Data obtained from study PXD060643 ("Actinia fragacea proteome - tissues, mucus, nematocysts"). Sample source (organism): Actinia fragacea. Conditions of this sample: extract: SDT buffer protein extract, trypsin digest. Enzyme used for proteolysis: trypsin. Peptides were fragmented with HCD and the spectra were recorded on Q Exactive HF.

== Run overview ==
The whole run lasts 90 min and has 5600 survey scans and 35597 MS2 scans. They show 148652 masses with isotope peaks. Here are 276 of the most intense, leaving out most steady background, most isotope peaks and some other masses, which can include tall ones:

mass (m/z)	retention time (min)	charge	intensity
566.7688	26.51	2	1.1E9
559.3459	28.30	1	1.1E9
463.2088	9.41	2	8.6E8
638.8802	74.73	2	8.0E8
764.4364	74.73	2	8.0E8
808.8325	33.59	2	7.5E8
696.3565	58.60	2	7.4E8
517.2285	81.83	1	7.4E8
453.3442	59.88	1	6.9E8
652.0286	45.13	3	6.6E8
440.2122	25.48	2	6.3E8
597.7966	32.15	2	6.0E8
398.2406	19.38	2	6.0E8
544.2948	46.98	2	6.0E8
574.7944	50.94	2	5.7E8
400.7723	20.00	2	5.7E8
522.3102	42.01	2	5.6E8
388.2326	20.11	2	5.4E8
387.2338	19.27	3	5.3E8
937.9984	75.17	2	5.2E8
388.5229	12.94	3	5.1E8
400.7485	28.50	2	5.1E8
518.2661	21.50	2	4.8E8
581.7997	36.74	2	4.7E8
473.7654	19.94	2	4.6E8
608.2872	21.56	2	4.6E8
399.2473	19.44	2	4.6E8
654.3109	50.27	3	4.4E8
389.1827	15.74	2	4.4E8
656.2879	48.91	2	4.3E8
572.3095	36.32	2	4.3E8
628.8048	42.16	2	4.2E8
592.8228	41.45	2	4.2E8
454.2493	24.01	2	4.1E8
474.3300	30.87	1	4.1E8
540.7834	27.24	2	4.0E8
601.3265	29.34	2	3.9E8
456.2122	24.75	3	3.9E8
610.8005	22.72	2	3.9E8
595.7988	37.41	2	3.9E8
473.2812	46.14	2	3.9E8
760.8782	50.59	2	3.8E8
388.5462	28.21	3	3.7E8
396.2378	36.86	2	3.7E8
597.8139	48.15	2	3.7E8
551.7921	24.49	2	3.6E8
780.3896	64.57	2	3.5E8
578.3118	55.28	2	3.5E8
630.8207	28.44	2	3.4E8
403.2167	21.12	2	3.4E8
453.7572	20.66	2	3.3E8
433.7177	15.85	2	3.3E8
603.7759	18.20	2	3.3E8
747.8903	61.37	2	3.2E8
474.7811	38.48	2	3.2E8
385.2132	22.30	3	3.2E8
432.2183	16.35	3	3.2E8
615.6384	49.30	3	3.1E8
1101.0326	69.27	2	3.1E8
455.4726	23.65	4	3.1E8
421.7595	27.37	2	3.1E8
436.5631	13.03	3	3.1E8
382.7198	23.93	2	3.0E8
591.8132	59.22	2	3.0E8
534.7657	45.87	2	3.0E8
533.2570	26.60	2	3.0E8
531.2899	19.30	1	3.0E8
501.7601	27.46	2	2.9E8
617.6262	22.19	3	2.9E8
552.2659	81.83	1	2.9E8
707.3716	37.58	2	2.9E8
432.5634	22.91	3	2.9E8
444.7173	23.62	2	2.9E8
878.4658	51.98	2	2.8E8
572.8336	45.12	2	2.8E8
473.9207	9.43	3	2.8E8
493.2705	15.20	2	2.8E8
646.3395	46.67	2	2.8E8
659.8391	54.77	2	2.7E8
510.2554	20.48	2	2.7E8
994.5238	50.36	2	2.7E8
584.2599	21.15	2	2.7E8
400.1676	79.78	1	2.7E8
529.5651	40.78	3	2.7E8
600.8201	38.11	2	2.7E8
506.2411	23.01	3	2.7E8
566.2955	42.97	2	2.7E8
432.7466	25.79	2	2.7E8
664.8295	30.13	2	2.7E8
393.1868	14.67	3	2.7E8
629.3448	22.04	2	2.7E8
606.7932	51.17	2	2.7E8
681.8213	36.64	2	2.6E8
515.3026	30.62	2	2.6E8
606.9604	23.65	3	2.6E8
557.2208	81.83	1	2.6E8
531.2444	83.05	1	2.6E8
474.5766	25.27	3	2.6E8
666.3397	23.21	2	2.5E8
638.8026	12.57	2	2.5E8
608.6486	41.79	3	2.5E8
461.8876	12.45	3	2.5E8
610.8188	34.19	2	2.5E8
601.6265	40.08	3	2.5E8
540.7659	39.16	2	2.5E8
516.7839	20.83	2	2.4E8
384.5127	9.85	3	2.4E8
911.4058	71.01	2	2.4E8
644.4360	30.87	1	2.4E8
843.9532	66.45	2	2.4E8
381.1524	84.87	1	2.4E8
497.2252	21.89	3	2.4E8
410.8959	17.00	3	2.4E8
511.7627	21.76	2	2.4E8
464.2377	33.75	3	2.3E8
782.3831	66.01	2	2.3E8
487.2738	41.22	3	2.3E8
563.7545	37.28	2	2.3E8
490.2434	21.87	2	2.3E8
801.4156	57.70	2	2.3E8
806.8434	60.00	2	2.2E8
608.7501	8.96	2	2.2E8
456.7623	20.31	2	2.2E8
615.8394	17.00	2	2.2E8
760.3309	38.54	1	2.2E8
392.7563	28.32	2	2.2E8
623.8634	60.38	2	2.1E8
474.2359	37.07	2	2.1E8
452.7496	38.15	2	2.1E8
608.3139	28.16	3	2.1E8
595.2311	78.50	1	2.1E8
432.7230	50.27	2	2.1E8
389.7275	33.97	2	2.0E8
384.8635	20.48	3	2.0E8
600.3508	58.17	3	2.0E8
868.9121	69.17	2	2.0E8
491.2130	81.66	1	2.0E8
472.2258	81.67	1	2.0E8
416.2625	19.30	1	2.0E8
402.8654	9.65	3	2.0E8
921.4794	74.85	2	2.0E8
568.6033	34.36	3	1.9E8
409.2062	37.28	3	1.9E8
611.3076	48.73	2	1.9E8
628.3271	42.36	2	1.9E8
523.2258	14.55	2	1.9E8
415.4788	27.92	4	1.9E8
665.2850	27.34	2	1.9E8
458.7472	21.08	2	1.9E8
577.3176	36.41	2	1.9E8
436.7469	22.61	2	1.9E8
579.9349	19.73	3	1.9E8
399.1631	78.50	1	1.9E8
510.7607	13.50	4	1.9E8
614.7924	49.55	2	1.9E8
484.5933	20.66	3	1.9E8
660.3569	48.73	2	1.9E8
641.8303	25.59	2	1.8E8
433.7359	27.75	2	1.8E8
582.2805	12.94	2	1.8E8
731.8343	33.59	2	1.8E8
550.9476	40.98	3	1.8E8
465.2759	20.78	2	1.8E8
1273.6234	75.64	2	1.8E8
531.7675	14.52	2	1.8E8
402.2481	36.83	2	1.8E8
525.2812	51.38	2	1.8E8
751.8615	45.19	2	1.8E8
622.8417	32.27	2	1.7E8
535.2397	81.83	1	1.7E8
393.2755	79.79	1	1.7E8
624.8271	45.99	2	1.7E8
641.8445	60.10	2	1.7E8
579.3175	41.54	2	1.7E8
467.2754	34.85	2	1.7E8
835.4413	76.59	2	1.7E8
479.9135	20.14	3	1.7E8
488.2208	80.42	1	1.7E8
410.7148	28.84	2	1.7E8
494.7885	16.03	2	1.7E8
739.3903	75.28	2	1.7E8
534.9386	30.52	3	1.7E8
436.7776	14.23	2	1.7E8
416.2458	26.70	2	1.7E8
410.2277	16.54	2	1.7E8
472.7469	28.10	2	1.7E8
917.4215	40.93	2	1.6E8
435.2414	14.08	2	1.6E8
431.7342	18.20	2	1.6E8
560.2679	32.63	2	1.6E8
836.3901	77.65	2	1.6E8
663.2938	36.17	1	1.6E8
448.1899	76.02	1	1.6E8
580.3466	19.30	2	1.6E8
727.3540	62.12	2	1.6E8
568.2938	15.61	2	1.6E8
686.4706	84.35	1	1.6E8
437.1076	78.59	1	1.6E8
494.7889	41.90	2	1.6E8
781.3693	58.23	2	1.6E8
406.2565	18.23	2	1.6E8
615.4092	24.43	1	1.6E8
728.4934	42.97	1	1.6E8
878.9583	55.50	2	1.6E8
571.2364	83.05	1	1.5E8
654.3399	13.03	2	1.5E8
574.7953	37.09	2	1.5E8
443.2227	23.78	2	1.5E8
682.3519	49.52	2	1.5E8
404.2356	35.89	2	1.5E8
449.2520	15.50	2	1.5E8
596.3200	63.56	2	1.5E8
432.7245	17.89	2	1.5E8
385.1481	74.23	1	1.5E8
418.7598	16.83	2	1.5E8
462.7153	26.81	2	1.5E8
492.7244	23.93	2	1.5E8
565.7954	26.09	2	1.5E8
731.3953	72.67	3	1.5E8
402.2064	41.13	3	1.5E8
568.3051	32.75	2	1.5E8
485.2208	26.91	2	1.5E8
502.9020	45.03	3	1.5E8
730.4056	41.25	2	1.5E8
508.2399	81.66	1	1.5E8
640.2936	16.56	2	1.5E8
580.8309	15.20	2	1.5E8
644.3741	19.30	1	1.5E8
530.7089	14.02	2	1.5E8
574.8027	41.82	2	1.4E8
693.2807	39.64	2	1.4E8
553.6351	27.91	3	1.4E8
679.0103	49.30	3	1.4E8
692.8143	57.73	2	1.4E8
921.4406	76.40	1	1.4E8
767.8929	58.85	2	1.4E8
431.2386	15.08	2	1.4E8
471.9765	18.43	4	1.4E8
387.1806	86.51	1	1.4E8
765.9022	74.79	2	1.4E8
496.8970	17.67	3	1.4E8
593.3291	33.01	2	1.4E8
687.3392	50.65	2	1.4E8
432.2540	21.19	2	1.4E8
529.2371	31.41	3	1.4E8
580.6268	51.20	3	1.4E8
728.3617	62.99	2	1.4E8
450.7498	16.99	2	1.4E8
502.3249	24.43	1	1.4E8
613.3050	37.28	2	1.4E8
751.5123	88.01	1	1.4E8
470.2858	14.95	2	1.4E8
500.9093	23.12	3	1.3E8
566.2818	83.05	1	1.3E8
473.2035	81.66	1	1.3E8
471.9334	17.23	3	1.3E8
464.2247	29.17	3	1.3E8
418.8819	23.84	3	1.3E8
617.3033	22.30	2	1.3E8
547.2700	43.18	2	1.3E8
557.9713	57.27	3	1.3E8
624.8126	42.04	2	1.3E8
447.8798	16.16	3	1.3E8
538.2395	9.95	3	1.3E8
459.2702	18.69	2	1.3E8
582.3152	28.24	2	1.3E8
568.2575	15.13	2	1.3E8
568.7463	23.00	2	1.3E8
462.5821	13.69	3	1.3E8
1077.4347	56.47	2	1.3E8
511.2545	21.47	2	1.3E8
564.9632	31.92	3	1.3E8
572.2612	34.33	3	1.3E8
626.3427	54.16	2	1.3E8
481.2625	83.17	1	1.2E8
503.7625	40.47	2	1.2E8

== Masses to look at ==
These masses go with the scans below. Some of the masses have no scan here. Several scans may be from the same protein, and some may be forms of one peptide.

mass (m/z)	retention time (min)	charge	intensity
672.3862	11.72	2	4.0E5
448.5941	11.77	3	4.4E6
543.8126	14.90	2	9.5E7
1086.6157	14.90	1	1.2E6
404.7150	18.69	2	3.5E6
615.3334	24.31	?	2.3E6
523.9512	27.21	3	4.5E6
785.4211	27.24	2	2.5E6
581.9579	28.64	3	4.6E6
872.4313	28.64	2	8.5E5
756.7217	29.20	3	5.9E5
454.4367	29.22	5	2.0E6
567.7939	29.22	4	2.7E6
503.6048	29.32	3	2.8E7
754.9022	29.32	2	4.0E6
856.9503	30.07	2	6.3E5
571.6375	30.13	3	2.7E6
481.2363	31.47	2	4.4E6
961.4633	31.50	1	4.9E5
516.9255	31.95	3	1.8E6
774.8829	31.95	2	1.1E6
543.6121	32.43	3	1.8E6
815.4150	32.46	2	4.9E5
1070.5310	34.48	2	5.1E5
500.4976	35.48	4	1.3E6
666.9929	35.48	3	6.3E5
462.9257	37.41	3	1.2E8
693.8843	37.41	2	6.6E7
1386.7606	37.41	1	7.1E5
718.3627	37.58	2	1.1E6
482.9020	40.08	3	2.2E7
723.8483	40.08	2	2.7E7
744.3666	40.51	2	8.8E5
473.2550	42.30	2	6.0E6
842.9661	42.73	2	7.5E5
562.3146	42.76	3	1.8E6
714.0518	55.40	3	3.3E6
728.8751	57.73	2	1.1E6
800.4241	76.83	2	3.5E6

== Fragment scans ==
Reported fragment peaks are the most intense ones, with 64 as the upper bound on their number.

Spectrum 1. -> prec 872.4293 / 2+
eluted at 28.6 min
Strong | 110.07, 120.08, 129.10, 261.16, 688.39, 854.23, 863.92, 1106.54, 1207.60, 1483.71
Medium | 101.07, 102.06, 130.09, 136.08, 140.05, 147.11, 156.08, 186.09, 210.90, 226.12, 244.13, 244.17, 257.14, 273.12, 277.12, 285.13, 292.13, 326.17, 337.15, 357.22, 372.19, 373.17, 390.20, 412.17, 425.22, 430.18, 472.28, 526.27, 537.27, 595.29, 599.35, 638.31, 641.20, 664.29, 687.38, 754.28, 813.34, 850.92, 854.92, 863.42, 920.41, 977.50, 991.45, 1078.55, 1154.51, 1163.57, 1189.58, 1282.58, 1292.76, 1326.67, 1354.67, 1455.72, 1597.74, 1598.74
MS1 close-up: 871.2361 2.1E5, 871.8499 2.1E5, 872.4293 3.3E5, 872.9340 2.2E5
Best candidate: VTRLETYNETFENK (near certain, 99%)
Source protein: Major antigen-like (LOC116302485, A0A6P8ILG1, Actinia tenebrosa)
Labelled peaks:
y(1)-H2O: 129.10
y(2): 261.16
b(12): 1483.71
parent-NH3++: 863.92
imm(F): 120.08
b(9): 1106.54
b(10): 1207.60
y(1): 147.11
imm(Y): 136.08
b(11): 1354.67
b(8): 977.50
a(11): 1326.67
y(3)-H2O: 372.19
b(13) isotope: 1598.74
b(5): 599.35
a(12): 1455.72
parent-H2O++: 863.42
y(3): 390.20
y(5): 638.31
y(2)-NH3: 244.13
y(4): 537.27
b(13): 1597.74
b(10)-H2O: 1189.58
b(10)-H2O++: 595.29
y(1)-NH3: 130.09
b(3): 357.22
a(9): 1078.55
imm(E): 102.06
y(3)-NH3: 373.17
FE internal: 277.12

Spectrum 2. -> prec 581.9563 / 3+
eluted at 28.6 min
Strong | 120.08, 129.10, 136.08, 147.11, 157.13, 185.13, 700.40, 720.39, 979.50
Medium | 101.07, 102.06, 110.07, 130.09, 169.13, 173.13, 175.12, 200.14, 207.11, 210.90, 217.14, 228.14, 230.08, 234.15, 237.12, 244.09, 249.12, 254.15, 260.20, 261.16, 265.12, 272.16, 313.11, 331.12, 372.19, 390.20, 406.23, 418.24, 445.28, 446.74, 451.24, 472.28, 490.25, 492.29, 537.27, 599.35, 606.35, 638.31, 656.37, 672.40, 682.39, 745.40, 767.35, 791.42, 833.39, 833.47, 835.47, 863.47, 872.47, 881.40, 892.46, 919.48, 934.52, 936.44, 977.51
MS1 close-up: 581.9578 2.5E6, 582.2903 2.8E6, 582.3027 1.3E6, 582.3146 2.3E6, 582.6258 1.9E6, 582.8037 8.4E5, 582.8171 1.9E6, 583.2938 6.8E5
Same neutral mass as scan 1, in a different charge state and at about the same time. Recurring here: scan 1's b(5), b(8), y(1), y(2), y(3), y(4) and y(5).
Best candidate: VTRLETYNETFENK (near certain, 99%)
Source protein: Major antigen-like (LOC116302485, A0A6P8ILG1, Actinia tenebrosa)
Labelled peaks:
imm(Y): 136.08
y(1)-H2O: 129.10
b(6): 700.40
y(1): 147.11
imm(F): 120.08
y(5): 638.31
y(4): 537.27
b(5): 599.35
y(2): 261.16
y(7): 881.40
b(7): 863.47
b(6)-H2O: 682.39
y(6): 767.35
a(7): 835.47
imm(E): 102.06
y(1)-NH3: 130.09
y(3): 390.20
y(3)-H2O: 372.19
b(8): 977.51
a(2): 173.13
a(6): 672.40
Probable co-eluting peptide: ALSFYHGQIK [z=2] - b(2) 185.13, y(2) 260.20, b(3) 272.16, y(4) 445.28, y(6) 745.40, y(7) 892.46, y(8) 979.50

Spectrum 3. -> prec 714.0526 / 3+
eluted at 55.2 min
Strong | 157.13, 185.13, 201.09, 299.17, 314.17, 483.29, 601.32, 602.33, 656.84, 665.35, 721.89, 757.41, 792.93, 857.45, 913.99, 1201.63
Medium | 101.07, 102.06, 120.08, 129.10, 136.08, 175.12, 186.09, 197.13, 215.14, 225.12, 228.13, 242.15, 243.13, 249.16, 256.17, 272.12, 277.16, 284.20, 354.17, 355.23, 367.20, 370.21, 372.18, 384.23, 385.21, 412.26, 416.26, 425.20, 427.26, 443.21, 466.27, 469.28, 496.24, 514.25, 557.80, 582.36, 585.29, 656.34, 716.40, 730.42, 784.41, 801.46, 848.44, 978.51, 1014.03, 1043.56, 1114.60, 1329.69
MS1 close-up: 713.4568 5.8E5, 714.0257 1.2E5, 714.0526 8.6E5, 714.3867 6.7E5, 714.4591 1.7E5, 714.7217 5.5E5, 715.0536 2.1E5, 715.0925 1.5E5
Best candidate: IAELEAALQSAQNAKGELQR (near certain, 99%)
Source protein: Major antigen-like (LOC116302485, A0A6P8ILG1, Actinia tenebrosa)
Labelled peaks:
b(2): 185.13
b(3): 314.17
y(15)++: 792.93
a(2): 157.13
y(13)++: 721.89
y(16)++: 857.45
y(14)++: 757.41
y(5): 602.33
y(11)++: 601.32
y(11): 1201.63
AE internal: 201.09
y(12)-NH3++: 656.84
y(12)++: 665.35
y(17)++: 913.99
EL internal: 243.13
y(9): 1043.56
EL-CO internal: 215.14
y(18)++: 978.51
AELE internal: 443.21
y(12): 1329.69
y(10): 1114.60
imm(E): 102.06
y(1): 175.12
EAA internal: 272.12
y(6): 730.42
imm(Q): 101.07
LEAA internal: 385.21
y(12)-H2O++: 656.34
y(19)++: 1014.03
y(3): 416.26
LQ internal: 242.15
AALQ internal: 384.23
EL-H2O internal: 225.12
y(10)++: 557.80
NA internal: 186.09
AAL internal: 256.17
y(7): 801.46
y(15)-NH3++: 784.41
ELE-H2O internal: 354.17
b(4): 427.26
ELE internal: 372.18
y(16)-H2O++: 848.44

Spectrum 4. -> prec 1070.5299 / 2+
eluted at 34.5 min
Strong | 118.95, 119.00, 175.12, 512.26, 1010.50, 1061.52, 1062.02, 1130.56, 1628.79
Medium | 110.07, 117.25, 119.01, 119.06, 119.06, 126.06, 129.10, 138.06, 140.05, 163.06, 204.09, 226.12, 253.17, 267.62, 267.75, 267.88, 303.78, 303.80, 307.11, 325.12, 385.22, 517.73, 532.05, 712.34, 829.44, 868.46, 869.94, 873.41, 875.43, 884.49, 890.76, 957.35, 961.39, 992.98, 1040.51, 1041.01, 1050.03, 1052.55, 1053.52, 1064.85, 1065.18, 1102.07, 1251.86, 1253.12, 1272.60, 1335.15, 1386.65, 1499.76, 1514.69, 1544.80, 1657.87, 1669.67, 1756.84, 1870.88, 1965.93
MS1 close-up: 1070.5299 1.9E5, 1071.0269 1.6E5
Best candidate: LRDLQQNFDAQVAEHAER (near certain, 99%)
Source protein: Major antigen-like (LOC116302485, A0A6P8ILG1, Actinia tenebrosa)
Labelled peaks:
parent-NH3++: 1062.02
y(9): 1010.50
b(9): 1130.56
y(4): 512.26
y(1): 175.12
b(14): 1628.79
parent-H2O++: 1061.52
b(17): 1965.93
b(3): 385.22
y(6): 712.34
y(12): 1386.65
y(16): 1870.88
imm(H): 110.07
y(13): 1514.69
b(2)-NH3: 253.17
b(13): 1499.76
y(11): 1272.60
b(7): 868.46

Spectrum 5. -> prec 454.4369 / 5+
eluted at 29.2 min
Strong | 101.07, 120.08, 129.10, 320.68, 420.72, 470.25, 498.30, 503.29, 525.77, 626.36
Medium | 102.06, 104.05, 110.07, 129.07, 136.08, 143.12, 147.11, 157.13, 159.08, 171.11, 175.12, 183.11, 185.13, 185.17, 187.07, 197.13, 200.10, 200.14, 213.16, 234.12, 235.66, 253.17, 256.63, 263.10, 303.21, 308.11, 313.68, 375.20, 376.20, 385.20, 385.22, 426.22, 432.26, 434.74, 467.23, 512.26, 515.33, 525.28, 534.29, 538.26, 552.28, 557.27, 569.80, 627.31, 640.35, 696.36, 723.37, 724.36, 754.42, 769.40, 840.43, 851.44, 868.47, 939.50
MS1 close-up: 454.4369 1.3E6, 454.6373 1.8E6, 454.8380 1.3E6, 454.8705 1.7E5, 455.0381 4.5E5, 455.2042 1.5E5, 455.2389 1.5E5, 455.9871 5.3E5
Against scan 4, this peptide measures about 128.10 Da heavier. Shared peaks include that scan's b(3) and b(7). Shifted by that mass: scan 4's y(1) to 303.21 (y(2) here), y(4) to 640.35 (y(5) here), y(6) to 840.43 (y(7) here).
Best candidate: LRDLQQNFDAQVAEHAERK (near certain, 99%)
Source protein: Major antigen-like (LOC116302485, A0A6P8ILG1, Actinia tenebrosa)
Labelled peaks:
imm(F): 120.08
y(8)++: 470.25
y(7)++: 420.72
y(9)-NH3++: 525.77
b(5): 626.36
imm(Q): 101.07
y(5)++: 320.68
b(4): 498.30
y(4): 503.29
y(1)-H2O: 129.10
y(5): 640.35
b(3): 385.22
imm(H): 110.07
y(7): 840.43
b(6): 754.42
y(10)++: 569.80
y(6): 769.40
imm(E): 102.06
b(7): 868.47
y(1): 147.11
VA-CO internal: 143.12
FD internal: 263.10
y(6)-H2O++: 376.20
b(7)-NH3++: 426.22
b(5)++: 313.68
y(9)-H2O++: 525.28
VA internal: 171.11
AQ internal: 200.10
y(9)++: 534.29
y(2): 303.21
y(3): 432.26
b(7)++: 434.74
y(11)++: 627.31
DA-CO internal: 159.08
b(2)-NH3: 253.17
b(7)-NH3: 851.44
DA internal: 187.07
y(6)++: 385.20
y(8): 939.50
b(9)-NH3++: 557.27

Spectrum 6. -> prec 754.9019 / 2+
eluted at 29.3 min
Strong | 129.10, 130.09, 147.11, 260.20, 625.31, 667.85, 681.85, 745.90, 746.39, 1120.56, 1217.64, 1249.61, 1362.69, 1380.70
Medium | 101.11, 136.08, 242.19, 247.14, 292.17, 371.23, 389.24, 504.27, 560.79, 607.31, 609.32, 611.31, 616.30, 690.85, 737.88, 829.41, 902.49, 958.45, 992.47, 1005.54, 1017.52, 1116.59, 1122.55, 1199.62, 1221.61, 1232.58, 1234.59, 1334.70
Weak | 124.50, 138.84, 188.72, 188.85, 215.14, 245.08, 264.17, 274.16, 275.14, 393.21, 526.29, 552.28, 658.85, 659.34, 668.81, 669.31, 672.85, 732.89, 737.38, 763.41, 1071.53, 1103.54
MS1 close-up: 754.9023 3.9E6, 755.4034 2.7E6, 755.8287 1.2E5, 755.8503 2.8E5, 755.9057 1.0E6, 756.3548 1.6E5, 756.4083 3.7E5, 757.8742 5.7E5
Best candidate: KYTVDRLEDEIK (near certain, 99%)
Source protein: Major antigen-like (LOC116302485, A0A6P8ILG1, Actinia tenebrosa)
Labelled peaks:
y(1)-H2O: 129.10
b(10): 1249.61
y(1): 147.11
b(9): 1120.56
y(2): 260.20
b(10)++: 625.31
y(10): 1217.64
y(6): 746.39
y(1)-NH3: 130.09
b(11): 1362.69
b(11)++: 681.85
y(11): 1380.70
parent-H2O++: 745.90
y(7): 902.49
y(11)++: 690.85
y(3)-H2O: 371.23
y(3): 389.24
a(11): 1334.70
b(8): 1005.54
y(4): 504.27
y(9): 1116.59
b(2): 292.17
y(10)++: 609.32
b(5): 607.31
b(9)++: 560.79
y(8): 1017.52
imm(Y): 136.08
b(10)-NH3: 1232.58
a(10): 1221.61
a(1): 101.11
b(10)-H2O++: 616.30
y(2)-H2O: 242.19
y(10)-H2O: 1199.62
b(9)-NH3: 1103.54
b(6): 763.41
b(2)-H2O: 274.16
b(2)-NH3: 275.14
b(3): 393.21
b(11)-H2O++: 672.85
b(9)-NH3++: 552.28
a(2): 264.17
ED internal: 245.08

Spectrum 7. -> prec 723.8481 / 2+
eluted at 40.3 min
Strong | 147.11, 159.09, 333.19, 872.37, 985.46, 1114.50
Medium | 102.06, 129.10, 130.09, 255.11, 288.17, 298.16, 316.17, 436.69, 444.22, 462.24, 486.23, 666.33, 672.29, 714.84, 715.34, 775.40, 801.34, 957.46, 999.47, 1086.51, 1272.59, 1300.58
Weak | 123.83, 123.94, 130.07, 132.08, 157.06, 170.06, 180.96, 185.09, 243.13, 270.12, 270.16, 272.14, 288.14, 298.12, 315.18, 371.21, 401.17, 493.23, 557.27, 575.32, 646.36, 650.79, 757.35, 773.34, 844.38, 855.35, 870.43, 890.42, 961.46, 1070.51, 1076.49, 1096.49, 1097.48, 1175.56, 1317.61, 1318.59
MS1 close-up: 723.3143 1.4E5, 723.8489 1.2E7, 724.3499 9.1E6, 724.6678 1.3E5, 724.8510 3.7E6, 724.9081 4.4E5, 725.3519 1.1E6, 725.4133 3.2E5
Best candidate: DRVDADEALEWK (near certain, 99%)
Source protein: Major antigen-like (LOC116302485, A0A6P8ILG1, Actinia tenebrosa)
Labelled peaks:
b(10): 1114.50
y(2): 333.19
imm(W): 159.09
b(8): 872.37
y(1): 147.11
b(9): 985.46
b(6): 672.29
a(10): 1086.51
y(11)++: 666.33
b(7): 801.34
y(1)-H2O: 129.10
y(1)-NH3: 130.09
b(11): 1300.58
y(3)-H2O: 444.22
y(2)-NH3: 316.17
b(4): 486.23
a(9): 957.46
y(3): 462.24
b(2)-NH3: 255.11
imm(E): 102.06
a(11): 1272.59
parent-NH3++: 715.34
b(8)++: 436.69
y(6): 775.40
parent-H2O++: 714.84
y(8): 961.46
b(5): 557.27
y(2)-H2O: 315.18
y(4): 575.32
y(5): 646.36
y(10): 1175.56
a(8): 844.38
b(10)-NH3: 1097.48
b(2): 272.14
y(9): 1076.49
LE internal: 243.13
b(7)++: 401.17
b(10)-H2O: 1096.49
b(11)++: 650.79
b(3): 371.21
y(7): 890.42
b(8)-NH3: 855.35
a(7): 773.34
b(9)++: 493.23

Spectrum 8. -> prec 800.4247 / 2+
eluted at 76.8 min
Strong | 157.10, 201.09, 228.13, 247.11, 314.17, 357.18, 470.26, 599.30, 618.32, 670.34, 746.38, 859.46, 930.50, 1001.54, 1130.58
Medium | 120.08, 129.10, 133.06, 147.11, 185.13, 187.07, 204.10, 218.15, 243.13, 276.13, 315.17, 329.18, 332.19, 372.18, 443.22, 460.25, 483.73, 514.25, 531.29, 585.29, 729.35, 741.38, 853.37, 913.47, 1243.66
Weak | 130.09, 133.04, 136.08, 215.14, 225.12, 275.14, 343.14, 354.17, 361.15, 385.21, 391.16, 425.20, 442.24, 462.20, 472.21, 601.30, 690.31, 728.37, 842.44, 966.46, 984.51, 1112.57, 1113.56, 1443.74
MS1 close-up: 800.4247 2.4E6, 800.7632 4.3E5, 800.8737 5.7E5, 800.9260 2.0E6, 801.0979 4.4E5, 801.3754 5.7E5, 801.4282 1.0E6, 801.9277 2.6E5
Best candidate: (+43.01)-IAELEAALQSAQNAK (very likely, 90%)
Source protein: Major antigen-like (LOC116302485, A0A6P8ILG1, Actinia tenebrosa)
Labelled peaks:
b(3): 357.18
b(4): 470.26
b(2): 228.13
y(8): 859.46
y(6): 618.32
b(5): 599.30
y(9): 930.50
y(10): 1001.54
b(6): 670.34
y(11): 1130.58
y(7): 746.38
AE internal: 201.09
b(1): 157.10
AEL internal: 314.17
a(1): 129.10
y(3): 332.19
y(5): 531.29
y(7)-NH3: 729.35
AELE internal: 443.22
b(7): 741.38
y(4): 460.25
y(12): 1243.66
EL internal: 243.13
y(1): 147.11
y(2): 218.15
a(3): 329.18
AL internal: 185.13
y(9)-NH3: 913.47
ELE internal: 372.18
y(3)-NH3: 315.17
y(11)-NH3: 1113.56
y(6)-NH3: 601.30
y(4)-H2O: 442.24
y(7)-H2O: 728.37
y(14): 1443.74
y(8)-NH3: 842.44
y(10)-NH3: 984.51
ELE-H2O internal: 354.17
LEAA internal: 385.21
y(11)-H2O: 1112.57
EL-H2O internal: 225.12
EL-CO internal: 215.14
y(1)-NH3: 130.09

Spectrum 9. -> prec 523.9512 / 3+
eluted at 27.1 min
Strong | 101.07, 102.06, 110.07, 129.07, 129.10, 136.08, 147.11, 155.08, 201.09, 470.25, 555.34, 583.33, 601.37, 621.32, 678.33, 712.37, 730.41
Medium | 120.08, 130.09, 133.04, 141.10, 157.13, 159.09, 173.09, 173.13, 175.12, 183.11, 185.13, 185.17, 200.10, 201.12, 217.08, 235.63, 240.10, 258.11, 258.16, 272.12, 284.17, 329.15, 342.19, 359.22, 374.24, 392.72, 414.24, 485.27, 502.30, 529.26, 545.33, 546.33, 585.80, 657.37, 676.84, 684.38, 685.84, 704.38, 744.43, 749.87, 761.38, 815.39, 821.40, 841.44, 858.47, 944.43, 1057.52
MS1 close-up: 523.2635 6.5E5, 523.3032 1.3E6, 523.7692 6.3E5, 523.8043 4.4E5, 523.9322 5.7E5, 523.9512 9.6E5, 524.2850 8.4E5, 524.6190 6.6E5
Best candidate: RNAQLEQEVQNLK (near certain, 99%)
Source protein: Major antigen-like (LOC116302485, A0A6P8ILG1, Actinia tenebrosa)
Labelled peaks:
b(4): 470.25
y(1)-H2O: 129.10
imm(E): 102.06
b(5): 583.33
imm(Q): 101.07
y(1): 147.11
b(6): 712.37
a(5): 555.34
y(5): 601.37
y(6): 730.41
y(1)-NH3: 130.09
y(7)-NH3: 841.44
y(3): 374.24
y(4): 502.30
y(4)-NH3: 485.27
y(7): 858.47
b(3): 342.19
b(4)++: 235.63
a(6): 684.38

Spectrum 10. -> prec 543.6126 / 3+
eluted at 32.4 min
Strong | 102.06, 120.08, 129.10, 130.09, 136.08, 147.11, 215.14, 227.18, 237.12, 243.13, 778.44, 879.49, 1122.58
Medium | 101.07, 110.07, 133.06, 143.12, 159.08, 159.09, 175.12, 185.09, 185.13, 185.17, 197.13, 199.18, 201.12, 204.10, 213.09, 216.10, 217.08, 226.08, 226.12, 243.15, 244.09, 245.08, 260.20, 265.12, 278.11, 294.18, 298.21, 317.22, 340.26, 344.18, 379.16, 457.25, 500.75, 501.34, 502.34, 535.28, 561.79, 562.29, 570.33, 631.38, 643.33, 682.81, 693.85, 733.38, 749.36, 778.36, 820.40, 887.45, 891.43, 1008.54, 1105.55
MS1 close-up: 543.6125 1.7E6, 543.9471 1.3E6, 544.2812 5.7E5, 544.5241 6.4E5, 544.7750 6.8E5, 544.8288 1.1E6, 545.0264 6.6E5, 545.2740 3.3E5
Best candidate: LETYNETFENKIK (near certain, 99%)
Source protein: Major antigen-like (LOC116302485, A0A6P8ILG1, Actinia tenebrosa)
Labelled peaks:
a(2): 215.14
TY-CO internal: 237.12
imm(Y): 136.08
y(1)-H2O: 129.10
y(1): 147.11
b(2): 243.13
imm(E): 102.06
imm(F): 120.08
y(9): 1122.58
y(7): 879.49
y(6): 778.44
y(1)-NH3: 130.09
y(5): 631.38
TY internal: 265.12
y(4): 502.34
y(8): 1008.54
NE internal: 244.09
y(2): 260.20
y(11)++: 693.85
YN internal: 278.11
y(9)++ isotope: 562.29
y(10)++: 643.33
y(9)-NH3: 1105.55
NK internal: 243.15
NE-CO internal: 216.10
y(9)++: 561.79
NE-H2O internal: 226.08
y(12)-H2O++: 749.36
b(3): 344.18
TYN internal: 379.16

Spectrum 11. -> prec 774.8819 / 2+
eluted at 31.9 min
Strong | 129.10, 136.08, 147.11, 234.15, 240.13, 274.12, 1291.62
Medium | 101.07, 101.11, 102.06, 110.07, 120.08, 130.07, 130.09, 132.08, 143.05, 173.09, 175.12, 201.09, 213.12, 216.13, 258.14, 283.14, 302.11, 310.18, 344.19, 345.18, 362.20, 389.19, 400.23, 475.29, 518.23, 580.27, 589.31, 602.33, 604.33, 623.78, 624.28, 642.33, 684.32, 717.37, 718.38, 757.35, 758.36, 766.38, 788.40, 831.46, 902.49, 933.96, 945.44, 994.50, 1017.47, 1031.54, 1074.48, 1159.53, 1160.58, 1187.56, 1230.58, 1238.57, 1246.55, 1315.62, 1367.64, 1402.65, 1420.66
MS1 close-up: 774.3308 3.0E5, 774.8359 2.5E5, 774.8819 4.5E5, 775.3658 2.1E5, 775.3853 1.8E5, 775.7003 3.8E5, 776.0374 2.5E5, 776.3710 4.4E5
Best candidate: KEMEEALNELQSK (near certain, 99%)
Source protein: Major antigen-like (LOC116302485, A0A6P8ILG1, Actinia tenebrosa)
Labelled peaks:
y(1)-H2O: 129.10
y(11): 1291.62
y(2): 234.15
y(1): 147.11
b(2)-H2O: 240.13
y(9): 1031.54
y(8): 902.49
y(7): 831.46
y(12): 1420.66
y(10): 1160.58
EA-CO internal: 173.09
b(9): 1074.48
y(4): 475.29
imm(Q): 101.07
EA internal: 201.09
y(6): 718.38
y(3): 362.20
parent-NH3++: 766.38
y(1)-NH3: 130.09
b(10): 1187.56
imm(E): 102.06
y(3)-NH3: 345.18
y(3)-H2O: 344.19
b(2): 258.14
a(1): 101.11
y(5): 604.33
b(12): 1402.65
y(2)-H2O: 216.13
b(4): 518.23
b(11): 1315.62
b(8): 945.44
b(3): 389.19

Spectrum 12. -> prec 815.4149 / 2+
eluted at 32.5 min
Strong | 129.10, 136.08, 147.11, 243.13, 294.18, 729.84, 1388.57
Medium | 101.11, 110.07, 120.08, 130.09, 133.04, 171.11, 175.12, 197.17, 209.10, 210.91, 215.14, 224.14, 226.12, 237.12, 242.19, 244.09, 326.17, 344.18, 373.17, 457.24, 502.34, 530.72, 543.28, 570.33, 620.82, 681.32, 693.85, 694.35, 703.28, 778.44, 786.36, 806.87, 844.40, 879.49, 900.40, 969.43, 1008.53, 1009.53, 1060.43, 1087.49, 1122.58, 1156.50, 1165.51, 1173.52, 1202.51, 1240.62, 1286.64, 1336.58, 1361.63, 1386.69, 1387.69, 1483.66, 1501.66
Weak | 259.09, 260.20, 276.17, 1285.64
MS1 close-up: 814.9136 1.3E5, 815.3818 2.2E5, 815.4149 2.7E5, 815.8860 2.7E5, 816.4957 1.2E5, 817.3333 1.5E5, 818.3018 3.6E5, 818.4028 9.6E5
Best candidate: LETYNETFENKIK at M+1 (near certain, 99%)
Source protein: Major antigen-like (LOC116302485, A0A6P8ILG1, Actinia tenebrosa)
Labelled peaks:
y(1)-H2O: 129.10
y(1): 147.11
imm(Y): 136.08
b(2): 243.13
imm(F): 120.08
a(2): 215.14
y(1)-NH3: 130.09
y(7): 879.49
y(9): 1122.58
y(11) isotope: 1387.69
y(2)-H2O: 242.19
b(3): 344.18
b(3)-H2O: 326.17
y(11): 1386.69
imm(K): 101.11
y(11)++ isotope: 694.35
y(8) isotope: 1009.53
y(8): 1008.53
y(10) isotope: 1286.64
y(11)++: 693.85
y(6): 778.44
y(4): 502.34
y(10): 1285.64
y(2): 260.20

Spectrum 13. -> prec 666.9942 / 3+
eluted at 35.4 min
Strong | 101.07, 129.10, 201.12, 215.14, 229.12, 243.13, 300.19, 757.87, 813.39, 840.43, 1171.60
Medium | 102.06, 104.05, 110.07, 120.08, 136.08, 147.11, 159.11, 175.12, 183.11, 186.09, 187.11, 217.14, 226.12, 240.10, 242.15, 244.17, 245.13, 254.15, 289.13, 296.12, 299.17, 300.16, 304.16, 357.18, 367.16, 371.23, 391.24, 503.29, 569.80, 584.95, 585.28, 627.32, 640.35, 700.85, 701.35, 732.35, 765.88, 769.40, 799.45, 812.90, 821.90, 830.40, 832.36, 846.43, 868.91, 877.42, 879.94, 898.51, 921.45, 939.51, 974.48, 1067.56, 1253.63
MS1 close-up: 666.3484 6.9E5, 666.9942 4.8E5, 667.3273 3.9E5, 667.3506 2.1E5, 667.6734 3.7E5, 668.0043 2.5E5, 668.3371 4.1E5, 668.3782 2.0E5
Against scan 5, this peptide measures about 269.19 Da lighter. The peaks in common include that scan's y(1), y(4), y(5), y(6), y(7), y(8), y(10)++ and y(11)++. Shifted by that mass: scan 5's b(4) to 229.12 (b(2) here), b(5) to 357.18 (b(3) here).
Best candidate: DLQQNFDAQVAEHAERK (near certain, 99%)
Source protein: Major antigen-like (LOC116302485, A0A6P8ILG1, Actinia tenebrosa)
Labelled peaks:
a(2): 201.12
y(1)-H2O: 129.10
imm(Q): 101.07
b(2): 229.12
y(7): 840.43
y(13)++: 757.87
y(14)-NH3++: 813.39
y(15)-NH3++: 877.42
y(1): 147.11
y(11)++: 627.32
y(12)++ isotope: 701.35
y(12)++: 700.85
y(8): 939.51
imm(F): 120.08
y(5): 640.35
imm(H): 110.07
y(10)++: 569.80
y(14)-H2O++: 812.90
y(14)++: 821.90
AQV internal: 299.17
y(6): 769.40
VAE internal: 300.16
y(4): 503.29
imm(E): 102.06
y(9): 1067.56
b(3): 357.18
y(11): 1253.63

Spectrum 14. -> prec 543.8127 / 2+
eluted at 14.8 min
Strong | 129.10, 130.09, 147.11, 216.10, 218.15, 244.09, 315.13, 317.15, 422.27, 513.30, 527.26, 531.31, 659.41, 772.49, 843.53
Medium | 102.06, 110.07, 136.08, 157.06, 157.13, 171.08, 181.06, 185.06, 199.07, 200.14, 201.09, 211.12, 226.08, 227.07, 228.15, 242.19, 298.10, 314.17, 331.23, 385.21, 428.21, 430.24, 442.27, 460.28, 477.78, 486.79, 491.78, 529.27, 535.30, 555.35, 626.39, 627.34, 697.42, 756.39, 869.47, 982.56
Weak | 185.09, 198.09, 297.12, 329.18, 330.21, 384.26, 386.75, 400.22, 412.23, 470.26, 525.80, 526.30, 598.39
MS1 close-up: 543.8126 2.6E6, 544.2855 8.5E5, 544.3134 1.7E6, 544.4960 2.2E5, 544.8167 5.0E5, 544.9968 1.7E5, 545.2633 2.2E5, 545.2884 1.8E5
Best candidate: NEALKAEIAK (near certain, 99%)
Source protein: Major antigen-like (LOC116302485, A0A6P8ILG1, Actinia tenebrosa)
Labelled peaks:
b(2): 244.09
y(1)-H2O: 129.10
b(3): 315.13
y(1): 147.11
a(2): 216.10
y(8): 843.53
y(6): 659.41
y(2): 218.15
y(5): 531.31
y(1)-NH3: 130.09
y(7): 772.49
y(8)++: 422.27
y(5)-H2O: 513.30
b(2)-H2O: 226.08
imm(E): 102.06
y(4)-H2O: 442.27
b(7): 756.39
y(9)-H2O++: 477.78
parent-NH3++: 535.30
y(3): 331.23
y(9)++: 486.79
b(3)-NH3: 298.10
y(4): 460.28
y(2)-H2O: 200.14
b(4): 428.21
EAL internal: 314.17
b(8): 869.47
AEIA internal: 385.21
b(2)-NH3: 227.07
LK internal: 242.19
EA internal: 201.09
b(6): 627.34
ALKA internal: 384.26
y(6)++: 330.21
y(7)++: 386.75
KAE internal: 329.18
a(4): 400.22
b(3)-H2O: 297.12

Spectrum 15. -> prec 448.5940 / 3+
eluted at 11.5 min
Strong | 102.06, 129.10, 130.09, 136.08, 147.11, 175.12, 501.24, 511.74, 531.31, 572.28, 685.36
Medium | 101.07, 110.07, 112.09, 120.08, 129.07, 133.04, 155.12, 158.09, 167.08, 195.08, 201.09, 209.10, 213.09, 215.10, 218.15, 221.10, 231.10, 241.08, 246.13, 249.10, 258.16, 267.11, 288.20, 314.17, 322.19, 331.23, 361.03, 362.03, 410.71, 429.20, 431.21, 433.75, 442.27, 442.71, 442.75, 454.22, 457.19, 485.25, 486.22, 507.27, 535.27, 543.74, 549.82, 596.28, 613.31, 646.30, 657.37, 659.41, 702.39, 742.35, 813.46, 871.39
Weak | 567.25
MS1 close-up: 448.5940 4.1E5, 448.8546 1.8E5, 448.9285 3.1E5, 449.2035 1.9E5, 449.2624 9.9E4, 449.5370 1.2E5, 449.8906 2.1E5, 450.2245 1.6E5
Relative to scan 14, the neutral mass is about 257.15 Da heavier. Recurring here: that scan's y(1), y(2), y(3), y(5) and y(6). Shifted by that mass: scan 14's b(2) to 501.24 (b(4) here), b(3) to 572.28 (b(5) here), b(4) to 685.36 (b(6) here).
Best candidate: TRNEALKAEIAK (near certain, 99%)
Source protein: Major antigen-like (LOC116302485, A0A6P8ILG1, Actinia tenebrosa)
Labelled peaks:
y(1)-H2O: 129.10
y(1): 147.11
b(5): 572.28
y(1)-NH3: 130.09
b(6): 685.36
imm(E): 102.06
y(5): 531.31
b(4): 501.24
a(6): 657.37
y(6): 659.41
y(2): 218.15
b(9)++: 507.27
b(8)++: 442.75
b(2): 258.16
b(8)-H2O++: 433.75
EAL internal: 314.17
imm(R-NH3): 112.09
y(3): 331.23
y(4)-H2O: 442.27
b(7): 813.46

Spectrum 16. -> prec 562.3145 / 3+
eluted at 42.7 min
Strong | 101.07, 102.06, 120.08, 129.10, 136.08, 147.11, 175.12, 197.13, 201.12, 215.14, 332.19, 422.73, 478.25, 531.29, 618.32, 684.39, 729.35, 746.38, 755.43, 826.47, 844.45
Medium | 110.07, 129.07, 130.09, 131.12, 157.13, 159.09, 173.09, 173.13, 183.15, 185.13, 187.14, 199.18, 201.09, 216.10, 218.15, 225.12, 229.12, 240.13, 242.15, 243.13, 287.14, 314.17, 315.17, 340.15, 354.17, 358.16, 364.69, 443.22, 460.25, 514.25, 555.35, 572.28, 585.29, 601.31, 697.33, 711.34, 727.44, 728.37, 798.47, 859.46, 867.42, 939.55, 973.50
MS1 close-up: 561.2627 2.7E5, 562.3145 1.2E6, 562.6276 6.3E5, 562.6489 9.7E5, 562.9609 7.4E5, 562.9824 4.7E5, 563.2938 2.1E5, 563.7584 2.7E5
Relative to scan 8, this peptide measures about 85.09 Da heavier. Recurring here: that scan's y(1), y(2), y(3), y(4), y(5), y(6), y(7) and y(8). Shifted by that mass: scan 8's b(4) to 555.35 (b(5) here), b(5) to 684.39 (b(6) here), b(6) to 755.43 (b(7) here), b(7) to 826.47 (b(8) here).
Best candidate: KIAELEAALQSAQNAK (near certain, 99%)
Source protein: Major antigen-like (LOC116302485, A0A6P8ILG1, Actinia tenebrosa)
Labelled peaks:
y(6): 618.32
b(8): 826.47
EL-CO internal: 215.14
y(1)-H2O: 129.10
b(7): 755.43
y(7)-NH3: 729.35
y(7): 746.38
imm(Q): 101.07
imm(E): 102.06
y(2)-NH3: 201.12
b(6): 684.39
y(5): 531.29
y(1): 147.11
y(3): 332.19
EL internal: 243.13
EL-H2O internal: 225.12
y(7)-H2O++: 364.69
y(4): 460.25
b(9): 939.55
y(1)-NH3: 130.09
IA-CO internal: 157.13
b(5): 555.35
LQ internal: 242.15
y(8): 859.46
AE internal: 201.09
AE-CO internal: 173.09
y(7)-H2O: 728.37
y(4)-NH3: 443.22
a(8): 798.47
IAE internal: 314.17
y(2): 218.15
y(3)-NH3: 315.17
IA internal: 185.13
QSA internal: 287.14
a(7): 727.44
QS internal: 216.10

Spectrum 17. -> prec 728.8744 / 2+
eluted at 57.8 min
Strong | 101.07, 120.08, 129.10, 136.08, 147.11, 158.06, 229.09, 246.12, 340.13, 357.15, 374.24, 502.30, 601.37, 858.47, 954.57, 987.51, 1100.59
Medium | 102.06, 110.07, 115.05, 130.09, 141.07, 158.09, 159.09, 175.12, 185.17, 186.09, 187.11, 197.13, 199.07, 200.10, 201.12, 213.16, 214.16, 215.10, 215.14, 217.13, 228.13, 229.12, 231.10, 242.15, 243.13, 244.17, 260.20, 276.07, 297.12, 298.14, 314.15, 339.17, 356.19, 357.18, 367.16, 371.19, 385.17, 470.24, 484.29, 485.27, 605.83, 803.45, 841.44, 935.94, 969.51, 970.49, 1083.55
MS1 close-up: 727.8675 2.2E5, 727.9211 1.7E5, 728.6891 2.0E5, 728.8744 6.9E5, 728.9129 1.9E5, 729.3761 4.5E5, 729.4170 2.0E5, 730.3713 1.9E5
Compared with scan 9, the neutral mass is about 113.10 Da lighter. The peaks in common include scan 9's y(1), y(3), y(4), y(5) and y(7). Shifted by that mass: scan 9's b(3) to 229.09 (b(2) here), b(4) to 357.15 (b(3) here), b(5) to 470.24 (b(4) here).
Best candidate: (+43.01)-NAQLEQEVQNLK (very likely, 90%)
Source protein: Major antigen-like (LOC116302485, A0A6P8ILG1, Actinia tenebrosa)
Labelled peaks:
b(2): 229.09
y(8): 987.51
b(1): 158.06
y(9): 1100.59
b(3): 357.15
y(1): 147.11
y(7): 858.47
b(3)-NH3: 340.13
y(3): 374.24
y(5): 601.37
imm(Q): 101.07
y(4): 502.30
y(1)-H2O: 129.10
LE-CO internal: 215.14
AQ internal: 200.10
b(4): 470.24
LE internal: 243.13
y(7)-NH3: 841.44
y(1)-NH3: 130.09
y(4)-NH3: 485.27
VQ internal: 228.13
EV-CO internal: 201.12
y(2): 260.20
QL internal: 242.15
imm(E): 102.06
y(8)-NH3: 970.49
QLE internal: 371.19
EV internal: 229.12
QNL internal: 356.19
y(10)-H2O++: 605.83
QEV internal: 357.18
QEV-H2O internal: 339.17
y(4)-H2O: 484.29
QL-CO internal: 214.16

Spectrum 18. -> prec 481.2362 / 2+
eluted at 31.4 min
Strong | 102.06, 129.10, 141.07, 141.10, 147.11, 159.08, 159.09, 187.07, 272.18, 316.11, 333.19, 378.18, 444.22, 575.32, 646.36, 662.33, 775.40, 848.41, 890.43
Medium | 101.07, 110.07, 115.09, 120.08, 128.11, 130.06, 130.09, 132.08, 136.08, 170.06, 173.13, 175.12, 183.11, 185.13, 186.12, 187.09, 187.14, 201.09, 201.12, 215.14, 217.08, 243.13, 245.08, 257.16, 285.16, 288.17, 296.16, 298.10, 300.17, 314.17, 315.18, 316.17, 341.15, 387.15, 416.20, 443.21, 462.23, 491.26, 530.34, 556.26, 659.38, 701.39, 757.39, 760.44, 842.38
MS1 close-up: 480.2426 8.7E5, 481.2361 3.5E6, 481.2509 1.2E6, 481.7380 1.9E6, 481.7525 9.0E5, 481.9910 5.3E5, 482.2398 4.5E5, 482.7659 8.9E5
Compared with scan 7, the neutral mass is about 485.22 Da lighter. The peaks in common include that scan's y(1), y(2), y(3), y(4), y(5), y(6) and y(7). Shifted by that mass: that scan's b(6) to 187.07 (b(2) here), b(7) to 316.11 (b(3) here), b(8) to 387.15 (b(4) here).
Best candidate: ADEALEWK (near certain, 99%)
Source protein: Major antigen-like (LOC116302485, A0A6P8ILG1, Actinia tenebrosa)
Labelled peaks:
y(2): 333.19
b(2): 187.07
a(2): 159.08
y(5): 646.36
imm(W): 159.09
imm(E): 102.06
y(6): 775.40
y(3)-H2O: 444.22
y(1)-H2O: 129.10
y(4): 575.32
y(1): 147.11
b(3): 316.11
y(7): 890.43
y(3): 462.23
DE internal: 245.08
y(1)-NH3: 130.09
LE internal: 243.13
EAL internal: 314.17
DE-CO internal: 217.08
y(6)-H2O: 757.39
EA internal: 201.09
y(2)-NH3: 316.17
AL internal: 185.13
EAL-H2O internal: 296.16
b(3)-H2O: 298.10
LE-CO internal: 215.14
b(4): 387.15
y(2)-H2O: 315.18
EALE internal: 443.21

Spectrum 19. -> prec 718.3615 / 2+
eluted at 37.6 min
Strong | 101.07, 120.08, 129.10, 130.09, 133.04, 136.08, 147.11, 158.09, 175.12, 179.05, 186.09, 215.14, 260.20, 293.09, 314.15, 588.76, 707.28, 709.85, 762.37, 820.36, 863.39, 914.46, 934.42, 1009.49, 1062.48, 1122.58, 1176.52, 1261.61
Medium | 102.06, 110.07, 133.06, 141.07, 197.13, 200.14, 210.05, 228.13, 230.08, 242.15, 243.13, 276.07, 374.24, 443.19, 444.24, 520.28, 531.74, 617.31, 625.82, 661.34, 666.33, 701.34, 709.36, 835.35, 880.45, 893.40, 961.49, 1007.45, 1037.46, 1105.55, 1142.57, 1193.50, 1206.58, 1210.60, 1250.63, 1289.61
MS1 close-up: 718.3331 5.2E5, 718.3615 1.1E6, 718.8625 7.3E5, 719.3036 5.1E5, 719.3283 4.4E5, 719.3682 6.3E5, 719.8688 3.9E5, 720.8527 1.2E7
Against scan 17, this peptide measures about 21.03 Da lighter. Recurring here: scan 17's y(1), y(2) and y(3).
Best candidate: NAQLEQEVQNLK plus a sodium ion in place of a proton (+21.982 Da), site not determined (very likely, 90%)
Source protein: Major antigen-like (LOC116302485, A0A6P8ILG1, Actinia tenebrosa)
Labelled peaks:
y(1)-H2O: 129.10
y(1): 147.11
imm(Q): 101.07
parent-NH3++: 709.85
b(10): 1176.52
b(3): 314.15
y(9): 1122.58
a(2): 158.09
b(9): 1062.48
y(1)-NH3: 130.09
y(8): 1009.49
b(2): 186.09
y(2): 260.20
a(11): 1261.61
b(8): 934.42
b(11): 1289.61
y(11)++: 661.34
b(7): 835.35
y(10)++: 625.82
y(3): 374.24
y(10): 1250.63
parent-H2O++: 709.36
y(10)-NH3++: 617.31
VQ internal: 228.13
imm(E): 102.06
QL internal: 242.15
VQ-CO internal: 200.14
y(9)-NH3: 1105.55

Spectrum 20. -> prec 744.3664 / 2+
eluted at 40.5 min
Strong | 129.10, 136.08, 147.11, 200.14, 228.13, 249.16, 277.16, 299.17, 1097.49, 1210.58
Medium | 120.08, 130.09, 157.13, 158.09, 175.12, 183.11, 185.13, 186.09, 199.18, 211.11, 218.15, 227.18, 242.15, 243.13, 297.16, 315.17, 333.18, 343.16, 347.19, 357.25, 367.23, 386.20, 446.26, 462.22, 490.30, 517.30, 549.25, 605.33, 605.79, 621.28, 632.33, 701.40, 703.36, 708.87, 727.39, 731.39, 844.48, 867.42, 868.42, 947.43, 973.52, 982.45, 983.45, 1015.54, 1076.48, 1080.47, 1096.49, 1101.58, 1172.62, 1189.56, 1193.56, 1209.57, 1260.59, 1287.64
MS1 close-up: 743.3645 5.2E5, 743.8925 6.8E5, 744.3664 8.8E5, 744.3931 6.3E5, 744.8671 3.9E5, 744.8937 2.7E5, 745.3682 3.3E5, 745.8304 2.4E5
Best candidate: INALEDELQN(+0.98)EAK (near certain, 98%)
Source protein: Major antigen-like (LOC116302485, A0A6P8ILG1, Actinia tenebrosa)
Labelled peaks:
y(1)-H2O: 129.10
b(2): 228.13
b(3): 299.17
a(2): 200.14
y(1): 147.11
y(9): 1076.48
y(4): 462.22
y(8): 947.43
y(11): 1260.59
y(10): 1189.56
y(1)-NH3: 130.09
b(2)-NH3: 211.11
y(2): 218.15
y(3): 347.19
y(6): 703.36

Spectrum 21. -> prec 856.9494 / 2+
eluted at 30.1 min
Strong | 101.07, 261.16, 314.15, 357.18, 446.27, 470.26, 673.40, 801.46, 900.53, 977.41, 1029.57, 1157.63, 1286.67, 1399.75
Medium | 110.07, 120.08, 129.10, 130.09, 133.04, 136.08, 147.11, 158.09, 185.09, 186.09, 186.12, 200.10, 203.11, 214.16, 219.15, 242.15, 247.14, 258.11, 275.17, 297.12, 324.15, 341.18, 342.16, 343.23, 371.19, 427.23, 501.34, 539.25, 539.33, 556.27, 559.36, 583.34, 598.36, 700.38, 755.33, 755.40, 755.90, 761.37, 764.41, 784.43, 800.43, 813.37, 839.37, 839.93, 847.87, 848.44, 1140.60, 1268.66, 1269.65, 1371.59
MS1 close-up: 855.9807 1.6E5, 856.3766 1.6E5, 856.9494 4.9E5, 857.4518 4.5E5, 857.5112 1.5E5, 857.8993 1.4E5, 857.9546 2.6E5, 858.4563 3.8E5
Against scan 19, the neutral mass is about 277.18 Da heavier. The peaks in common include that scan's b(2), b(3) and y(1). Moved by the same mass, divided by the ion's charge: that scan's y(8) to 1286.67 (y(10) here), y(9) to 1399.75 (y(11) here), y(10)++ to 764.41 (y(12)++ here).
Best candidate: NAQLEQEVQNLK(+57.02)NK (very likely, 90%)
Source protein: Major antigen-like (LOC116302485, A0A6P8ILG1, Actinia tenebrosa)
Labelled peaks:
b(3): 314.15
imm(Q): 101.07
y(10): 1286.67
y(11): 1399.75
y(3): 446.27
y(9): 1157.63
QEV internal: 357.18
y(7): 900.53
y(8): 1029.57
y(6): 801.46
y(2): 261.16
y(5): 673.40
b(4): 427.23
b(2): 186.09
y(4): 559.36
y(9)-NH3: 1140.60
QL internal: 242.15
a(2): 158.09
y(1)-H2O: 129.10
b(3)-NH3: 297.12
y(6)-NH3: 784.43
y(1): 147.11
y(12)-NH3++: 755.90
y(10)-NH3: 1269.65
b(5): 556.27
y(10)-H2O: 1268.66
QL-CO internal: 214.16
AQ internal: 200.10
y(12)-H2O++: 755.40
b(5)-NH3: 539.25
b(7): 813.37
QLE internal: 371.19
EQ internal: 258.11
y(12)++: 764.41
y(1)-NH3: 130.09
y(11)++: 700.38
parent-NH3++: 848.44

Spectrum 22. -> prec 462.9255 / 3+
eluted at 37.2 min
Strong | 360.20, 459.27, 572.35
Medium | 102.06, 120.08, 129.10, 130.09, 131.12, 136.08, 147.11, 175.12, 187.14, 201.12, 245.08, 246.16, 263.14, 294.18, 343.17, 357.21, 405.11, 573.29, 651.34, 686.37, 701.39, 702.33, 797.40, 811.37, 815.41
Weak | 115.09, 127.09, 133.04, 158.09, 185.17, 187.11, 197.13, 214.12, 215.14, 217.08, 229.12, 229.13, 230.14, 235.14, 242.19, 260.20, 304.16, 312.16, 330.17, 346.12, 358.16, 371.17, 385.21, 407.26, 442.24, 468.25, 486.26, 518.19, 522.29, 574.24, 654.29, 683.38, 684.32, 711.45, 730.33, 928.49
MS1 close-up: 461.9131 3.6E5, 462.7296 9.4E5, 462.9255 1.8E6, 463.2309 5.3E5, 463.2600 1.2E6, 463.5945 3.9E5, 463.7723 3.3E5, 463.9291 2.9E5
Best candidate: IKDLTDEIVNAR (very likely, 95%)
Source protein: Major antigen-like (LOC116302485, A0A6P8ILG1, Actinia tenebrosa)
Labelled peaks:
y(4): 459.27
y(3): 360.20
y(5): 572.35
y(1): 175.12
b(7): 815.41
imm(E): 102.06
DL-CO internal: 201.12
y(3)-NH3: 343.17
y(6): 701.39
y(2): 246.16
b(6): 686.37
b(3): 357.21
DE internal: 245.08
b(7)-H2O: 797.40
LT-CO internal: 187.14
y(10)++: 573.29
y(4)-NH3: 442.24
TD internal: 217.08
y(1)-NH3: 158.09
y(2)-NH3: 229.13
VN internal: 214.12
LT internal: 215.14
y(6)-H2O: 683.38
DL internal: 229.12
b(2): 242.19
DEI internal: 358.16
TDE internal: 346.12
LT-H2O internal: 197.13
y(4)++: 230.14
DLT-H2O internal: 312.16
DLT internal: 330.17
b(8): 928.49

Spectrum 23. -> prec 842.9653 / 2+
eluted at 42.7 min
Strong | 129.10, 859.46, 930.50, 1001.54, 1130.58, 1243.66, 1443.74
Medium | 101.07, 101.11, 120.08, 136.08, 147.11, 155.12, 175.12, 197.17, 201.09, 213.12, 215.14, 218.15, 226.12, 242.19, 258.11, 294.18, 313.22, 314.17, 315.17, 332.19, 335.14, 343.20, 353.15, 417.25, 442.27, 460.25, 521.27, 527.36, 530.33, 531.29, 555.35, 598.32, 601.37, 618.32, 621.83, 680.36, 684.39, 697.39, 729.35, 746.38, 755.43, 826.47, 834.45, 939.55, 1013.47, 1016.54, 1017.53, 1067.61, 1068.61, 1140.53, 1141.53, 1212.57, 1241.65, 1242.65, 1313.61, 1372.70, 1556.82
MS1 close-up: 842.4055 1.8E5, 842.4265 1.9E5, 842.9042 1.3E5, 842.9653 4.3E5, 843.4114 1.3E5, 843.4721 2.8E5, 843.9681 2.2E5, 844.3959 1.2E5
Same neutral mass as scan 16, in a different charge state and at about the same time. Recurring here: scan 16's y(1), y(2), y(3), y(4), y(5), y(6), y(7) and y(8).
Best candidate: KIAELEAALQSAQNAK (near certain, 99%)
Source protein: Major antigen-like (LOC116302485, A0A6P8ILG1, Actinia tenebrosa)
Labelled peaks:
y(1)-H2O: 129.10
y(14): 1443.74
y(11): 1130.58
y(10): 1001.54
y(12): 1243.66
y(9): 930.50
y(8): 859.46
b(8): 826.47
y(6): 618.32
y(7): 746.38
IAE internal: 314.17
y(1): 147.11
a(5): 527.36
y(3): 332.19
b(9): 939.55
b(5): 555.35
y(3)-NH3: 315.17
y(5): 531.29
b(6): 684.39
b(2): 242.19
parent-NH3++: 834.45
b(4): 442.27
y(13): 1372.70
b(7): 755.43
y(4): 460.25
y(2): 218.15
y(7)-NH3: 729.35
y(15): 1556.82
b(3): 313.22
imm(Q): 101.07
b(10) isotope: 1068.61
AE internal: 201.09
b(10): 1067.61
a(1): 101.11

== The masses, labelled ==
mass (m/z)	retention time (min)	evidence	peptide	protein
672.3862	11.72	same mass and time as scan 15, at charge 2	TRNEALKAEIAK	Major antigen-like (A0A6P8ILG1)
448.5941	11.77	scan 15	TRNEALKAEIAK	Major antigen-like (A0A6P8ILG1)
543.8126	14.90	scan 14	NEALKAEIAK	Major antigen-like (A0A6P8ILG1)
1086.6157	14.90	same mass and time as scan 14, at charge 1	NEALKAEIAK	Major antigen-like (A0A6P8ILG1)
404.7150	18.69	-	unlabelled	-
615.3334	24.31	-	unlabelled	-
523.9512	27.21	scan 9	RNAQLEQEVQNLK	Major antigen-like (A0A6P8ILG1)
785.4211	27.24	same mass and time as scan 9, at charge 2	RNAQLEQEVQNLK	Major antigen-like (A0A6P8ILG1)
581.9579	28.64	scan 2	VTRLETYNETFENK	Major antigen-like (A0A6P8ILG1)
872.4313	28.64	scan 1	VTRLETYNETFENK	Major antigen-like (A0A6P8ILG1)
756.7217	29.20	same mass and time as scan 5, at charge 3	LRDLQQNFDAQVAEHAERK	Major antigen-like (A0A6P8ILG1)
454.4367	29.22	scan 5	LRDLQQNFDAQVAEHAERK	Major antigen-like (A0A6P8ILG1)
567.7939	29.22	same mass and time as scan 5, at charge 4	LRDLQQNFDAQVAEHAERK	Major antigen-like (A0A6P8ILG1)
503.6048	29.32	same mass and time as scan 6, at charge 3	KYTVDRLEDEIK	Major antigen-like (A0A6P8ILG1)
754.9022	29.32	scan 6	KYTVDRLEDEIK	Major antigen-like (A0A6P8ILG1)
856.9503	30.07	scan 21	NAQLEQEVQNLK(+57.02)NK	Major antigen-like (A0A6P8ILG1)
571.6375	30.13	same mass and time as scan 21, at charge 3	NAQLEQEVQNLK(+57.02)NK	Major antigen-like (A0A6P8ILG1)
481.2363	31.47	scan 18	ADEALEWK	Major antigen-like (A0A6P8ILG1)
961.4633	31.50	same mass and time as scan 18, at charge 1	ADEALEWK	Major antigen-like (A0A6P8ILG1)
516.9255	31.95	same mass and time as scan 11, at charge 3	KEMEEALNELQSK	Major antigen-like (A0A6P8ILG1)
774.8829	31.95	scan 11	KEMEEALNELQSK	Major antigen-like (A0A6P8ILG1)
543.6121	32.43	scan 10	LETYNETFENKIK	Major antigen-like (A0A6P8ILG1)
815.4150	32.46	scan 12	LETYNETFENKIK at M+1	Major antigen-like (A0A6P8ILG1)
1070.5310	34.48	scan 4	LRDLQQNFDAQVAEHAER	Major antigen-like (A0A6P8ILG1)
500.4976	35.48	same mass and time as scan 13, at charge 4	DLQQNFDAQVAEHAERK	Major antigen-like (A0A6P8ILG1)
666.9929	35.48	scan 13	DLQQNFDAQVAEHAERK	Major antigen-like (A0A6P8ILG1)
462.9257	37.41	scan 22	IKDLTDEIVNAR	Major antigen-like (A0A6P8ILG1)
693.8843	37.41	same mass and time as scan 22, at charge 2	IKDLTDEIVNAR	Major antigen-like (A0A6P8ILG1)
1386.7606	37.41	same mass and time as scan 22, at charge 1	IKDLTDEIVNAR	Major antigen-like (A0A6P8ILG1)
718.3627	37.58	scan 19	NAQLEQEVQNLK with a sodium ion in place of a proton (+21.982 Da); the site is not settled	Major antigen-like (A0A6P8ILG1)
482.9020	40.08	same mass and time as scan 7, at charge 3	DRVDADEALEWK	Major antigen-like (A0A6P8ILG1)
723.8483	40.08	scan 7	DRVDADEALEWK	Major antigen-like (A0A6P8ILG1)
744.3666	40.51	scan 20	INALEDELQN(+0.98)EAK	Major antigen-like (A0A6P8ILG1)
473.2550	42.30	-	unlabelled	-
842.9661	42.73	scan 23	KIAELEAALQSAQNAK	Major antigen-like (A0A6P8ILG1)
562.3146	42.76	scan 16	KIAELEAALQSAQNAK	Major antigen-like (A0A6P8ILG1)
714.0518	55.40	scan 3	IAELEAALQSAQNAKGELQR	Major antigen-like (A0A6P8ILG1)
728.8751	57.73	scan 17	(+43.01)-NAQLEQEVQNLK	Major antigen-like (A0A6P8ILG1)
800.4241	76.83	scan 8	(+43.01)-IAELEAALQSAQNAK	Major antigen-like (A0A6P8ILG1)

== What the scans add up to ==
- Scans 1, 2, 3, 4, 5, 6, 7, 8, 9, 10, 11, 12, 13, 14, 15, 16, 17, 18, 19, 20, 21, 22 and 23: 19 peptides of Major antigen-like (LOC116302485, A0A6P8ILG1, Actinia tenebrosa). These scans cover residues 2109-2133, 2135-2175, 2205-2225, 2234-2246, 2260-2271 and 2276-2305 of its 2835 residues.